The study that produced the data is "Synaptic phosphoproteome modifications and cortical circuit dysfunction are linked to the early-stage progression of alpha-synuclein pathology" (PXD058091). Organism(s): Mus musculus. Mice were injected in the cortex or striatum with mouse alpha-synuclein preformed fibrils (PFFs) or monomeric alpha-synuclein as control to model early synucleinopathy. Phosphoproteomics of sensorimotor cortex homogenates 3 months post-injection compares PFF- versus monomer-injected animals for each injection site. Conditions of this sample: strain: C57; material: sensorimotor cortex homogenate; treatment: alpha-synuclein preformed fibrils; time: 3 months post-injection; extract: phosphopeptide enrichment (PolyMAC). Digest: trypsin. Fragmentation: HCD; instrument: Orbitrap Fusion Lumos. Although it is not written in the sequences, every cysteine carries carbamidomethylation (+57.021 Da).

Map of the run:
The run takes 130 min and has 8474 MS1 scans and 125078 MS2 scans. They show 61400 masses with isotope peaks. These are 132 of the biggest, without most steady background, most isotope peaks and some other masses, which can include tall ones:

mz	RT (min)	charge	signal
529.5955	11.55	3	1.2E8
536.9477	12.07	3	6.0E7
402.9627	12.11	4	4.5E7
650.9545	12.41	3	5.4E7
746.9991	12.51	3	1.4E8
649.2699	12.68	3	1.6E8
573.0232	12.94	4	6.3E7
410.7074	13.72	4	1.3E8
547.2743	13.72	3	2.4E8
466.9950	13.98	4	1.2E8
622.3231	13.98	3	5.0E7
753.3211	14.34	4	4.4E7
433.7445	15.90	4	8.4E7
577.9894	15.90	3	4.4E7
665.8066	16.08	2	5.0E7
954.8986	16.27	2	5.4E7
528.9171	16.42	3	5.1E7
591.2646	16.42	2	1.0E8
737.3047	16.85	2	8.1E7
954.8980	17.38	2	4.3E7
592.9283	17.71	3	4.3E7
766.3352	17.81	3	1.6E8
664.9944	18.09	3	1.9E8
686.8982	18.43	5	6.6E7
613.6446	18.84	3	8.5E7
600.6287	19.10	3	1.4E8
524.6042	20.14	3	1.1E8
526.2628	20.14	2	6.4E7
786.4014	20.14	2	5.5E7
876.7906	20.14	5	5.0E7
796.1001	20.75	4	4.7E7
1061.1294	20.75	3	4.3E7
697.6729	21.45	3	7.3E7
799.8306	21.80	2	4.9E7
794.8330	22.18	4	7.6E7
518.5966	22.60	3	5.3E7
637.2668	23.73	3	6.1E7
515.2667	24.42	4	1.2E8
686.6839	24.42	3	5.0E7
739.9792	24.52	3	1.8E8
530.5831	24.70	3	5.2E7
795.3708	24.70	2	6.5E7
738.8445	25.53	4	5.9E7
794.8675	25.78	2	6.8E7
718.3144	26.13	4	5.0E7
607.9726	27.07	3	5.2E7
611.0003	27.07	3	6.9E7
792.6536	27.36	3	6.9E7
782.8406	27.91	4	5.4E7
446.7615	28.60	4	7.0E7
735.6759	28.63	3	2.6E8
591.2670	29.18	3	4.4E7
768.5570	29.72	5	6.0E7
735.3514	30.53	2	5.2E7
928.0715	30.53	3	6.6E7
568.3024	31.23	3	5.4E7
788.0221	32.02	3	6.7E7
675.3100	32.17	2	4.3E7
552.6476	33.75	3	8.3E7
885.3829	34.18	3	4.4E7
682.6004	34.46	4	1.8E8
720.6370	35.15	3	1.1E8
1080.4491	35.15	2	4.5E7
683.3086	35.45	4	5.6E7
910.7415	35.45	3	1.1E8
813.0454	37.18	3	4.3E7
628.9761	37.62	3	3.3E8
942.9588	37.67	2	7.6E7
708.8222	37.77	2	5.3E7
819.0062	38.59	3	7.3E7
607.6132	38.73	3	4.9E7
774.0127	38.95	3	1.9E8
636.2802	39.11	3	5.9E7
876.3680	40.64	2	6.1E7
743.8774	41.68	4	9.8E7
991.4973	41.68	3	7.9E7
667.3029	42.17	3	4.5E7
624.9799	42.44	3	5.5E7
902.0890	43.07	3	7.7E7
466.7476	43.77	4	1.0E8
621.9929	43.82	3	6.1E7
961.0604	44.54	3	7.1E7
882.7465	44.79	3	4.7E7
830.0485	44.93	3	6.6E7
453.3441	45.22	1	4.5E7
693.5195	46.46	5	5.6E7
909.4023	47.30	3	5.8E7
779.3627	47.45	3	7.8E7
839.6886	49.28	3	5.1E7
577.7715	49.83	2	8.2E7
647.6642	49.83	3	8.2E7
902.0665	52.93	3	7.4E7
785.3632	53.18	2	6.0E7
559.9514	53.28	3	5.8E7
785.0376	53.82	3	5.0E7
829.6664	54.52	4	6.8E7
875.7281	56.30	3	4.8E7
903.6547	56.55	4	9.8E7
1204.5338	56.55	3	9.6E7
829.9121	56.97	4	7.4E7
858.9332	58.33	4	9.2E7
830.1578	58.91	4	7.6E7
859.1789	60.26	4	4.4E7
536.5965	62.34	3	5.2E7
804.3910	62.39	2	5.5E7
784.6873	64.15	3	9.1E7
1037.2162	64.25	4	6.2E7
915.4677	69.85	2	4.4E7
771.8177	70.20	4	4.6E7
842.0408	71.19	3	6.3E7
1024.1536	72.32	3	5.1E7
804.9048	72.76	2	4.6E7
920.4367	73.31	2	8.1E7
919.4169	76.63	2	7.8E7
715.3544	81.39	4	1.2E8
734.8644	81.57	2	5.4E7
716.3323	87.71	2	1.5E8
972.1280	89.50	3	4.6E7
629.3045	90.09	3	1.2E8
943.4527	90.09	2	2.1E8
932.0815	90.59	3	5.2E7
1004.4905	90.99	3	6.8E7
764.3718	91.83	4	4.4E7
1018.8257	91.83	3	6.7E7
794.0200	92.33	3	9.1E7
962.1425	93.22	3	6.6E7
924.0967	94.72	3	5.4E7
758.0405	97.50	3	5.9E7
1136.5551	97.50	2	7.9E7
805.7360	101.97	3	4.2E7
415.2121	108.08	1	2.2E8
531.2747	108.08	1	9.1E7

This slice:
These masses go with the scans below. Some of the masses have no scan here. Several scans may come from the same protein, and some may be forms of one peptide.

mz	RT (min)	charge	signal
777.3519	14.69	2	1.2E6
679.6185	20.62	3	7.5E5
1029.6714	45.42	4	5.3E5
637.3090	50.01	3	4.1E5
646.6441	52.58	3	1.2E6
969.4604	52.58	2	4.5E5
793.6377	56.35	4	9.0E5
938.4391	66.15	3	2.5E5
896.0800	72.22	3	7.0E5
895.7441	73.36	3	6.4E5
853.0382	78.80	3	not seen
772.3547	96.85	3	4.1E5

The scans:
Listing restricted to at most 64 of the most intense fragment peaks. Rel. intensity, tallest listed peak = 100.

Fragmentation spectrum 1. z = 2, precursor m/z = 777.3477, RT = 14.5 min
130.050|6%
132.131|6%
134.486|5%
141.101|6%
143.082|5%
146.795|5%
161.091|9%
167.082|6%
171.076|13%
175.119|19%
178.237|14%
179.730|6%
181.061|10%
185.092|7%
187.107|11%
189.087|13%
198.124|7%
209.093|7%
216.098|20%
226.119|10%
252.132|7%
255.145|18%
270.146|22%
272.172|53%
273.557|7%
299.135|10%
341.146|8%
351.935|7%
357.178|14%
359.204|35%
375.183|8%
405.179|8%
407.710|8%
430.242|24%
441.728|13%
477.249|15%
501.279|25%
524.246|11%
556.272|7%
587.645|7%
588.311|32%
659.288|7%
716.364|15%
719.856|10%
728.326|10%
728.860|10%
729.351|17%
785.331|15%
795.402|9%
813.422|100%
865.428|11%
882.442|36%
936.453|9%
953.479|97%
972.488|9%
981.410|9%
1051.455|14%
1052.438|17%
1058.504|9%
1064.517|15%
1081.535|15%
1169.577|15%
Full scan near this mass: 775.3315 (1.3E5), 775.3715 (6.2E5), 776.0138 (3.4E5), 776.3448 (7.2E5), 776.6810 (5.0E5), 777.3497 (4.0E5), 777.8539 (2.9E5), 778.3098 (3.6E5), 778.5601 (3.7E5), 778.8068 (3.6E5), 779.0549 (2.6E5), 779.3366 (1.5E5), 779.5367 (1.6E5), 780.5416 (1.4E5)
What it could be:
- VSTSQAS(ph)PQSAASPR [90%]
What each peak is: {"813.42": "y8", "953.48": "y10-H3PO4", "272.17": "y2", "882.44": "y9-H3PO4", "359.20": "y3", "588.31": "y6", "501.28": "y5", "430.24": "y4", "270.15": "b3-H2O", "216.10": "internal SQ", "175.12": "y1", "255.15": "y2-NH3", "477.25": "y10-H3PO4 2+", "716.36": "y7", "1081.54": "y11-H3PO4", "1051.46": "y10", "357.18": "b4-H2O", "441.73": "y9-H3PO4 2+", "189.09": "internal ST", "171.08": "internal ST-H2O", "187.11": "b2", "226.12": "internal PQ", "795.40": "y8-H2O", "161.09": "internal ST-CO", "375.18": "b4", "556.27": "b6-H2O", "198.12": "internal PQ-CO", "185.09": "internal SP", "167.08": "internal SP-H2O", "143.08": "internal AA"}

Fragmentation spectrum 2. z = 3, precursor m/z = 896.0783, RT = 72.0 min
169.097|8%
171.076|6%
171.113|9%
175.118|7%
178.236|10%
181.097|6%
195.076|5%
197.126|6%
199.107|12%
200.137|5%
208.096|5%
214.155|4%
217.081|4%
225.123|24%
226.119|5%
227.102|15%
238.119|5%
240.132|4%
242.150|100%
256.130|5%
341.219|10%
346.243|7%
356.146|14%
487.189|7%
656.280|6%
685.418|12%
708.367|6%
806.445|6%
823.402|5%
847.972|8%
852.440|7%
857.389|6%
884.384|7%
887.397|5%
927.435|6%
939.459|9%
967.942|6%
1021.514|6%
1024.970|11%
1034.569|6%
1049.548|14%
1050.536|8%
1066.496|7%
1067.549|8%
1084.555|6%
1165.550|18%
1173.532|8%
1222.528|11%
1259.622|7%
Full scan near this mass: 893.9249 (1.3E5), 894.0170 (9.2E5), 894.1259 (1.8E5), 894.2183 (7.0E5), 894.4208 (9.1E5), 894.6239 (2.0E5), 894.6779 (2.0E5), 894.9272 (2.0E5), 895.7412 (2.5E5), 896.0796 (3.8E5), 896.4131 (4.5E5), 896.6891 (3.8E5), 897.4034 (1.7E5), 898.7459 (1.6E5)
What it could be:
- LQVPTPEEMSNLT(ph)PESS(ph)PELAKK picked at isotope +1 [55%]
- LQVPTPEEMSNLT(ph)PES(ph)SPELAKK picked at isotope +1 [10%]
- LQVPTPEEMS(ph)NLTPESS(ph)PELAKK picked at isotope +1 [10%]
- LQVPT(ph)PEEMSNLTPESS(ph)PELAKK picked at isotope +1 [5%]
Positional isomers that this scan does not fully resolve.
What each peak is (best match): {"242.15": "b2", "225.12": "b2-NH3", "1165.55": "y10", "227.10": "internal PE", "356.15": "internal PEE", "685.42": "y6", "199.11": "internal PT", "1024.97": "y18-H3PO4 2+", "1222.53": "y21 2+", "341.22": "b3", "939.46": "y8", "171.11": "internal PT-CO", "1173.53": "y21-H3PO4 2+", "487.19": "internal PEEM", "346.24": "y3", "852.44": "y7", "181.10": "internal PT-H2O", "197.13": "internal VP", "887.40": "y15-H2O 2+", "214.16": "a2", "217.08": "internal ES"}

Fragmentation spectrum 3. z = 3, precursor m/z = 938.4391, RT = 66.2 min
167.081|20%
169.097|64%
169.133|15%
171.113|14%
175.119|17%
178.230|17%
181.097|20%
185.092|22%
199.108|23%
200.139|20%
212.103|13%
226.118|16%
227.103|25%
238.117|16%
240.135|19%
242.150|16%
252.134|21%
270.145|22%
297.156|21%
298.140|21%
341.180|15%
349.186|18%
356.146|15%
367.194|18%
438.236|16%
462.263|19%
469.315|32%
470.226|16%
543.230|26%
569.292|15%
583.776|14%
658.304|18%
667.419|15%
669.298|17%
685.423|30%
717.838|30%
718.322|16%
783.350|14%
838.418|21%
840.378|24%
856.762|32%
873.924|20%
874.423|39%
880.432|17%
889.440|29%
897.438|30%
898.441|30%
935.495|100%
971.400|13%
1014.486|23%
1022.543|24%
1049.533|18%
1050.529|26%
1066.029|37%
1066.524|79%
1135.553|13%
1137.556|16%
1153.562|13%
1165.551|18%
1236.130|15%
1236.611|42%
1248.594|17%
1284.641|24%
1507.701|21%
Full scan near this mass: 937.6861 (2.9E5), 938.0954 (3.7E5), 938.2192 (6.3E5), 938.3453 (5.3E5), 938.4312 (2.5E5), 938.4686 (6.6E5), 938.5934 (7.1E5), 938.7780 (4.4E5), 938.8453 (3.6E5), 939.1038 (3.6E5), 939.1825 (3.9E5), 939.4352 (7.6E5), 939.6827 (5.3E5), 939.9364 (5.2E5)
What it could be:
- KLQVPTPEEMSNLT(ph)PESS(ph)PELAKK [65%]
- KLQVPTPEEMSNLT(ph)PES(ph)SPELAKK [20%]
Positional isomers that this scan does not fully resolve.
What each peak is (best match): {"469.32": "b4", "685.42": "y6", "1022.54": "b9", "1165.55": "y10", "1248.59": "y11-H3PO4", "470.23": "y8 2+", "667.42": "b6"}

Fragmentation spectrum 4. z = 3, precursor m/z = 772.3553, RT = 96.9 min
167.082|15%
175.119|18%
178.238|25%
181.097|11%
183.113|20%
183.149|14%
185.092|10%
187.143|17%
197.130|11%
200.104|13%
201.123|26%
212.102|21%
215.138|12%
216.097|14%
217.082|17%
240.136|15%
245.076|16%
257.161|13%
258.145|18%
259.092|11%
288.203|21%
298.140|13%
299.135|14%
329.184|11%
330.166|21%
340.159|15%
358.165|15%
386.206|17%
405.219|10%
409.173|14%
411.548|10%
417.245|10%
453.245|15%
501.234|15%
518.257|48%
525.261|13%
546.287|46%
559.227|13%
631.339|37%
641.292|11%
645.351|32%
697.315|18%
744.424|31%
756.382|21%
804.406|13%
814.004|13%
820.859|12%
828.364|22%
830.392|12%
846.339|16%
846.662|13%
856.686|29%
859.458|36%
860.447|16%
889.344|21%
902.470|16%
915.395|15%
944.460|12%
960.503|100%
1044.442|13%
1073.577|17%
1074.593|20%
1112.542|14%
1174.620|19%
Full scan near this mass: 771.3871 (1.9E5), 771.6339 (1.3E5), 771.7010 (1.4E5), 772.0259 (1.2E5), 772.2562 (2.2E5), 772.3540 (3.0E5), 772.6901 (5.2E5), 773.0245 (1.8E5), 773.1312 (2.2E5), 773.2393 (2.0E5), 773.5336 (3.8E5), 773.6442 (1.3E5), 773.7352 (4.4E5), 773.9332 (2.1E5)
What it could be:
- AAQS(ph)LDEMSQTITDLLNEQK [85%]
- AAQSLDEMS(ph)QTITDLLNEQK [15%]
Positional isomers that this scan does not fully resolve.
What each peak is (best match): {"960.50": "y8", "518.26": "y4", "631.34": "y5", "859.46": "y7", "744.42": "y6", "828.36": "b8-H3PO4", "330.17": "internal ITD", "1174.62": "y10", "697.32": "b7-H3PO4", "258.15": "y2-NH3", "1073.58": "y9", "386.21": "y3-H2O", "501.23": "y4-NH3", "453.25": "b5-H3PO4", "340.16": "b4-H3PO4", "915.40": "b9-H3PO4", "257.16": "y2-H2O"}

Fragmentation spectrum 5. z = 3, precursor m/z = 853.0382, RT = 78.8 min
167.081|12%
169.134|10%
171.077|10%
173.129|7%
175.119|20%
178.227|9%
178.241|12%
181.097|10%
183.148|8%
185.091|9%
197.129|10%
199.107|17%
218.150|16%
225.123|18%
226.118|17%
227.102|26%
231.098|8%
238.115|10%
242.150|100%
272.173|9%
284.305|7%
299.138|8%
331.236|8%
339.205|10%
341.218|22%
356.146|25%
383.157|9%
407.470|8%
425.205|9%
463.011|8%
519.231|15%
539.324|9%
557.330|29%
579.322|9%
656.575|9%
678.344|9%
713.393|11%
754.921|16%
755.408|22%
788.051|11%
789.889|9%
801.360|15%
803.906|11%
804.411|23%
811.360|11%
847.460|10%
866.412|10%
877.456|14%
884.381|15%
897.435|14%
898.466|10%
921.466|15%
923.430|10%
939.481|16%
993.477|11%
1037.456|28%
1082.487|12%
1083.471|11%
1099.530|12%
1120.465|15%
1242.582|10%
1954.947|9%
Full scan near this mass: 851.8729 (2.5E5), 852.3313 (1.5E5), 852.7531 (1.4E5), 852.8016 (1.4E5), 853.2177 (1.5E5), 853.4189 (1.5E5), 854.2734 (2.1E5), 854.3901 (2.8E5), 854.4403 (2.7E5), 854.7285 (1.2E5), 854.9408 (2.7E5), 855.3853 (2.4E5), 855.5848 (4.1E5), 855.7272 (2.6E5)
What it could be:
- LQVPTPEEMSNLT(ph)PESS(ph)PELAK [35%]
- LQVPTPEEMS(ph)NLTPESS(ph)PELAK [20%]
- LQVPTPEEMSNLT(ph)PES(ph)SPELAK [15%]
- LQVPT(ph)PEEMSNLTPESS(ph)PELAK [10%]
Positional isomers that this scan does not fully resolve.
What each peak is (best match): {"242.15": "b2", "557.33": "y5", "1037.46": "y9", "356.15": "internal PEE", "341.22": "b3", "225.12": "b2-NH3", "218.15": "y2", "939.48": "y9-H3PO4", "519.23": "y9 2+", "811.36": "y7", "539.32": "b5", "425.21": "internal PTPE", "331.24": "y3"}

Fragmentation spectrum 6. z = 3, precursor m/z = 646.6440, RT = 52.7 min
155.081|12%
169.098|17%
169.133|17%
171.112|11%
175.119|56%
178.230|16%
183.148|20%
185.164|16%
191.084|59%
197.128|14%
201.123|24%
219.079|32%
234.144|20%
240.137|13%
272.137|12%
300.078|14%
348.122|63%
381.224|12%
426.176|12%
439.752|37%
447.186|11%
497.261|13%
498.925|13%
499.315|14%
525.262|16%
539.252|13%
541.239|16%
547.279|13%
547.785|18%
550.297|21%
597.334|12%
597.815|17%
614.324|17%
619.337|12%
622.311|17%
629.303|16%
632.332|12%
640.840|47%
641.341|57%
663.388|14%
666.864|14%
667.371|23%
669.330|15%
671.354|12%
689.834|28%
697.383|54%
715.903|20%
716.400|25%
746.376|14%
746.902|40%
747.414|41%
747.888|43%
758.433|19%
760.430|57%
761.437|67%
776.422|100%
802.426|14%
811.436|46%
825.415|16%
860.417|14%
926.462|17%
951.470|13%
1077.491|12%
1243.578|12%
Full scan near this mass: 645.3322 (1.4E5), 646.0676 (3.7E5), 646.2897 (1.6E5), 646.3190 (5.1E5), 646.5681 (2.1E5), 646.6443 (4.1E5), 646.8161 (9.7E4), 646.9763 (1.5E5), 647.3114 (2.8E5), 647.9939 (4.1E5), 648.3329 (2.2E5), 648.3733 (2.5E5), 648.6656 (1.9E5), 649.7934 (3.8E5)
What it could be:
- SMEVLSVTDGGS(ph)PVPARR [99%]
What each peak is: {"348.12": "b3", "191.08": "a2", "641.34": "y13-H3PO4 2+ iso1", "175.12": "y1", "697.38": "y14-H3PO4 2+", "640.84": "y13-H3PO4 2+", "811.44": "y16-H3PO4 2+", "746.90": "y15-H3PO4 2+", "439.75": "y9-H3PO4 2+", "219.08": "b2", "689.83": "y13 2+", "547.79": "y11-H3PO4 2+", "629.30": "b6-H2O", "499.32": "y4", "746.38": "b7", "860.42": "y16 2+", "497.26": "y10-H3PO4 2+", "597.33": "y12-H3PO4 2+", "447.19": "b4"}

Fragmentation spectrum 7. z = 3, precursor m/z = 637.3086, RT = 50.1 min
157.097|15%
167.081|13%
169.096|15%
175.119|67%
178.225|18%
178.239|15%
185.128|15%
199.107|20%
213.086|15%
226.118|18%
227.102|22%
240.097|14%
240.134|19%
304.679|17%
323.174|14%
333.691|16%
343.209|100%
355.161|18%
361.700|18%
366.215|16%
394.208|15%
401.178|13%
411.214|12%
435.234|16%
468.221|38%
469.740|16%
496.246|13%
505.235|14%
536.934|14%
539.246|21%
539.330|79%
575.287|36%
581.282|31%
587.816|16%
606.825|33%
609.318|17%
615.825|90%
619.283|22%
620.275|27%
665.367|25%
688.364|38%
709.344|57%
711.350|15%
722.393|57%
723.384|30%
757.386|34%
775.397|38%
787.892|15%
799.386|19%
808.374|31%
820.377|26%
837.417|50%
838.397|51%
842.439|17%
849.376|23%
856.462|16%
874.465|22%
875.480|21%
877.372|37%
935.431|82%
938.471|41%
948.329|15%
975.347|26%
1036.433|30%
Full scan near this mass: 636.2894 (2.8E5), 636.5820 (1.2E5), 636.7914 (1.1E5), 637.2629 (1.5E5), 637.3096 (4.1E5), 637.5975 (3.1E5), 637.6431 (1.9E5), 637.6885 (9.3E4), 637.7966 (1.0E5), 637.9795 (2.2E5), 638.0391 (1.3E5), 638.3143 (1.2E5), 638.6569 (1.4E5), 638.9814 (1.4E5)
What it could be:
- KSMEVLSVTDGGS(ph)PVPAR [99%]
What each peak is: {"343.21": "y3", "539.33": "y5", "175.12": "y1", "709.34": "y14-NH3 2+", "722.39": "y8-H3PO4", "837.42": "y9-H3PO4", "938.47": "y10-H3PO4", "688.36": "b6", "775.40": "b7", "575.29": "b5", "757.39": "b7-H2O", "1036.43": "y10", "820.38": "y8", "665.37": "y7-H3PO4", "874.47": "b8", "199.11": "b2-NH3", "361.70": "y8-H3PO4 2+", "304.68": "y6-H3PO4 2+", "856.46": "b8-H2O", "469.74": "y10-H3PO4 2+", "169.10": "internal PA"}

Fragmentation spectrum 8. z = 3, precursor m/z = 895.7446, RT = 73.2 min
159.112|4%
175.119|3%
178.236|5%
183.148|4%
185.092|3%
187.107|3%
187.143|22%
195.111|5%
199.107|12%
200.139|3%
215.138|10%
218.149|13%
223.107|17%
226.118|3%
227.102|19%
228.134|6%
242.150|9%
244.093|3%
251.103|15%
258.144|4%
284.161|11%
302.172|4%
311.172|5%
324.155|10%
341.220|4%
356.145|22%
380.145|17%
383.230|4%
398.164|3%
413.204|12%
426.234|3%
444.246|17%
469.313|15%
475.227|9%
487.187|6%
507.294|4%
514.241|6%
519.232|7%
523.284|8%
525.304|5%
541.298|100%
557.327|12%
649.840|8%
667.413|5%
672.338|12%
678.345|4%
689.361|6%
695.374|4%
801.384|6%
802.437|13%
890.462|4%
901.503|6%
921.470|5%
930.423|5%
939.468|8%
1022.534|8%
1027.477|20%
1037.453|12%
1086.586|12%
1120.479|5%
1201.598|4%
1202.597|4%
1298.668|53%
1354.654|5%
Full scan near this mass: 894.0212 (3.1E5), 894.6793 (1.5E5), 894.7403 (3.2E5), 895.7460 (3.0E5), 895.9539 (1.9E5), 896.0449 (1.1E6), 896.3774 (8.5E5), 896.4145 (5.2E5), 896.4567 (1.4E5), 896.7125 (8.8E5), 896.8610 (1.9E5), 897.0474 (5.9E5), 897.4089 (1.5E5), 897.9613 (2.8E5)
What it could be:
- KLQVPTPEEMSNLT(ph)PESS(ph)PELAK [65%]
- KLQVPTPEEMSNLT(ph)PES(ph)SPELAK [25%]
Positional isomers that this scan does not fully resolve.
What each peak is (best match): {"469.31": "b4", "218.15": "y2", "557.33": "y5", "1037.45": "y9", "939.47": "y9-H3PO4", "519.23": "y9 2+", "667.41": "b6", "1354.65": "b12", "1120.48": "y10-H3PO4", "200.14": "y2-H2O"}

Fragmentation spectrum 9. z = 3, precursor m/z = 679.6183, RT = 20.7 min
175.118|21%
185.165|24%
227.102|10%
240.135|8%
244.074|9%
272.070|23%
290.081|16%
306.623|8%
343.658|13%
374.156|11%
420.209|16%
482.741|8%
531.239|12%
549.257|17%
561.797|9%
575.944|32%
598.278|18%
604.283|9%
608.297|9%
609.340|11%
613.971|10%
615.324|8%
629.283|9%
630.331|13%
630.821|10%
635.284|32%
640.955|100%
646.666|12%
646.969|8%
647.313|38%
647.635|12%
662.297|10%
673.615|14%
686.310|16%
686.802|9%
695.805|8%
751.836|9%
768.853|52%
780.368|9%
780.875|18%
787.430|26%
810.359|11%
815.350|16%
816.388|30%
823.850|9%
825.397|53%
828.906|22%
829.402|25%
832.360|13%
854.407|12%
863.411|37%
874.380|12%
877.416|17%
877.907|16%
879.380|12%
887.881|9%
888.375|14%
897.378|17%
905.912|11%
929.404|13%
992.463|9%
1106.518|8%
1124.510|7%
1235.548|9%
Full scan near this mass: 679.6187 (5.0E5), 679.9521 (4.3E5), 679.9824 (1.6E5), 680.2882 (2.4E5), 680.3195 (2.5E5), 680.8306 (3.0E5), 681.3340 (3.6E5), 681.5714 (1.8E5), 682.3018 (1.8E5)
What it could be:
- ECLGRPDS(ph)LNEHEGSEK [99%]
What each peak is: {"825.40": "y15-H3PO4 2+", "768.85": "y14-H3PO4 2+", "272.07": "b2-H2O", "598.28": "b5-H2O", "897.38": "b8-H3PO4", "549.26": "y5", "815.35": "y7", "686.31": "y6", "290.08": "b2", "420.21": "y4", "673.62": "parent-H2O 3+", "929.40": "y8", "832.36": "b15-H3PO4 2+", "343.66": "y6 2+", "874.38": "y15 2+", "531.24": "y5-H2O", "810.36": "b7-H2O", "662.30": "y12-H3PO4 2+", "695.81": "b12-H3PO4 2+", "646.97": "parent-H3PO4 3+", "1124.51": "b10-H3PO4"}

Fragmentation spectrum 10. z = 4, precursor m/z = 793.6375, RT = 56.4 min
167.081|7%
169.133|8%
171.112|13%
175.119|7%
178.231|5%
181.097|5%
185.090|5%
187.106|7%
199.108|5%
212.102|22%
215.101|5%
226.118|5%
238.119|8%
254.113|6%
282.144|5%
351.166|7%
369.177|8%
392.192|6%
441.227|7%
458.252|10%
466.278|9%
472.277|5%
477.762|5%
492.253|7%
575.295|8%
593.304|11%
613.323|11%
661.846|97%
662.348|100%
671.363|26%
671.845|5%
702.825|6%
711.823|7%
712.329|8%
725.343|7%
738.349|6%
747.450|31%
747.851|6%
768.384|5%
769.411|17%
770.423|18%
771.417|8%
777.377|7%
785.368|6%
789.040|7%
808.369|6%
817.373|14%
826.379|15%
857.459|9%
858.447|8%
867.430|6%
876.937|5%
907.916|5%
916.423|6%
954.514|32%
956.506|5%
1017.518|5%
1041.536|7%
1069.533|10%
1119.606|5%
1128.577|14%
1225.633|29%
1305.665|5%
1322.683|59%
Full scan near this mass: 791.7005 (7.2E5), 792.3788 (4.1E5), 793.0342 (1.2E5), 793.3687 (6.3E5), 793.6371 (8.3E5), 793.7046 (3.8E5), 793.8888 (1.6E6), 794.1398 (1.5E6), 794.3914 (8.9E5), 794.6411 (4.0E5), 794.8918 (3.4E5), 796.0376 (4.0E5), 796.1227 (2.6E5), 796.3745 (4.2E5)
What it could be:
- GTPVHTPKES(ph)PAGTPNPTPPSSPSVGGVPWR [65%]
- GTPVHTPKESPAGT(ph)PNPTPPSSPSVGGVPWR [20%]
Positional isomers that this scan does not fully resolve.
What each peak is (best match): {"662.35": "y13 2+ iso1", "661.85": "y13 2+", "1322.68": "y13", "954.51": "y9", "1225.63": "y12", "671.36": "y6", "212.10": "internal PN", "770.42": "y7", "826.38": "b16 2+", "817.37": "b16-H2O 2+", "1128.58": "y11", "171.11": "internal TP-CO", "593.30": "b6", "613.32": "y12 2+", "458.25": "y3", "857.46": "y8", "369.18": "internal PPSS", "575.30": "b6-H2O", "712.33": "b14-H2O 2+ iso1", "238.12": "b3-H2O", "441.23": "y3-NH3", "1041.54": "y10", "711.82": "b14-H2O 2+", "175.12": "y1", "187.11": "internal SV", "777.38": "b16-H3PO4 2+", "167.08": "internal PS-H2O", "492.25": "b5", "916.42": "b18-H2O 2+", "199.11": "internal TP", "181.10": "internal TP-H2O", "477.76": "y9 2+", "671.85": "b14-H3PO4 2+", "282.14": "internal PPS", "185.09": "internal PS", "226.12": "internal PAG", "1305.67": "y13-NH3"}

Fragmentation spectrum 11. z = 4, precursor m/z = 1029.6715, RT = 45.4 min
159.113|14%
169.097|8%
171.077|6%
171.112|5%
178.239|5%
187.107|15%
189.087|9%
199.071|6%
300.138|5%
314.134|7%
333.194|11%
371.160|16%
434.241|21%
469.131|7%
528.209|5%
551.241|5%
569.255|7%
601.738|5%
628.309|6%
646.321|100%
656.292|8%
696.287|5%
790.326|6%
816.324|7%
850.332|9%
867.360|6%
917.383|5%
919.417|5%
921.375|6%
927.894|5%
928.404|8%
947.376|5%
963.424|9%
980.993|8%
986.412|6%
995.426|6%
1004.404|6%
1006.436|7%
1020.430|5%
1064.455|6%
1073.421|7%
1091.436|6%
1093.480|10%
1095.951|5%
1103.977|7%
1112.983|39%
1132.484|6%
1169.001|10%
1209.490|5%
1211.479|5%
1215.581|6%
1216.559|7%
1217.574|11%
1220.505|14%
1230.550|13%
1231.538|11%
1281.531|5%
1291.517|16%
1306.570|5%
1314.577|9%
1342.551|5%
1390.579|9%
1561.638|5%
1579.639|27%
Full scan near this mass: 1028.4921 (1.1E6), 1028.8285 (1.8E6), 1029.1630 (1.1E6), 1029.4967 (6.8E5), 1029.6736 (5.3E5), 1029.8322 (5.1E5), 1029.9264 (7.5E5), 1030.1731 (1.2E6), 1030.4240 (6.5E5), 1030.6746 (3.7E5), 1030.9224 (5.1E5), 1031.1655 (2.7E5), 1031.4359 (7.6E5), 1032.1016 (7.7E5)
What it could be:
- SVS(ph)DPTSCTSSEAVSTSQPAMAACQHQHSSTGDPDTWK [45%]
- S(ph)VSDPTSCTSSEAVSTSQPAMAACQHQHSSTGDPDTWK [15%]
- SVSDPTS(ph)CTSSEAVSTSQPAMAACQHQHSSTGDPDTWK [10%]
- SVSDPTSCTS(ph)SEAVSTSQPAMAACQHQHSSTGDPDTWK [5%]
Positional isomers that this scan does not fully resolve.
What each peak is (best match): {"646.32": "y5", "1112.98": "y20 2+", "434.24": "y3", "371.16": "b4-H3PO4", "1291.52": "b13-H3PO4", "187.11": "b2", "159.11": "a2", "1230.55": "y11", "333.19": "y2", "1093.48": "y10", "1314.58": "y24 2+", "189.09": "internal TS", "963.42": "y17 2+", "1390.58": "b14-H3PO4", "169.10": "b2-H2O", "928.40": "y16 2+ iso1", "656.29": "b7-H3PO4", "314.13": "internal DPT", "816.32": "b8-H3PO4", "1006.44": "y9", "1103.98": "y20-H2O 2+", "469.13": "b4", "569.26": "b6-H3PO4", "1064.46": "y19 2+", "1091.44": "b11-H3PO4", "171.08": "internal TS-H2O", "1004.40": "b10-H3PO4", "628.31": "y5-H2O", "927.89": "y16 2+", "919.42": "y8", "300.14": "internal PAM", "1020.43": "y18-NH3 2+", "171.11": "internal AV", "917.38": "b9-H3PO4"}

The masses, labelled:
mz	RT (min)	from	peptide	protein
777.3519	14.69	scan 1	VSTSQAS(ph)PQSAASPR	Rb1cc1
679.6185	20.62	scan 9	ECLGRPDS(ph)LNEHEGSEK	Rb1cc1
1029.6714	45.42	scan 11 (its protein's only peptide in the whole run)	SVS(ph)DPTSCTSSEAVSTSQPAMAACQHQHSSTGDPDTWK (only a guess)	Entrep2, if the peptide is right (rests on one peptide)
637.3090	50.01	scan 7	KSMEVLSVTDGGS(ph)PVPAR	Brsk2
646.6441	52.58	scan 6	SMEVLSVTDGGS(ph)PVPARR	Brsk2
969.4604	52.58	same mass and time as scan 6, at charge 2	SMEVLSVTDGGS(ph)PVPARR	Brsk2
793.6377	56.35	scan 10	GTPVHTPKES(ph)PAGTPNPTPPSSPSVGGVPWR (site uncertain)	Brsk2
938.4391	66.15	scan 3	KLQVPTPEEMSNLT(ph)PESS(ph)PELAKK (site uncertain)	Brsk2
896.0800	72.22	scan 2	LQVPTPEEMSNLT(ph)PESS(ph)PELAKK picked at isotope +1 (site uncertain)	Brsk2
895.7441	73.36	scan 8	KLQVPTPEEMSNLT(ph)PESS(ph)PELAK (site uncertain)	Brsk2
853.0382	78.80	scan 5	LQVPTPEEMSNLT(ph)PESS(ph)PELAK (only a guess)	Brsk2, if the peptide is right
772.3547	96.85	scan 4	AAQS(ph)LDEMSQTITDLLNEQK (site uncertain)	Rb1cc1

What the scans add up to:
- Scans 1, 4 and 9: 3 peptides of RB1-inducible coiled-coil protein 1 (Rb1cc1, Q9ESK9). These scans cover residues 215-231 and 620-654 of its 1588 residues.
- Scans 2, 3, 6, 7, 8 and 10: 6 peptides of Serine/threonine-protein kinase BRSK2 (Brsk2, Q69Z98). These scans cover residues 382-400, 447-477 and 497-520 of its 735 residues. Scan 5 may belong here too.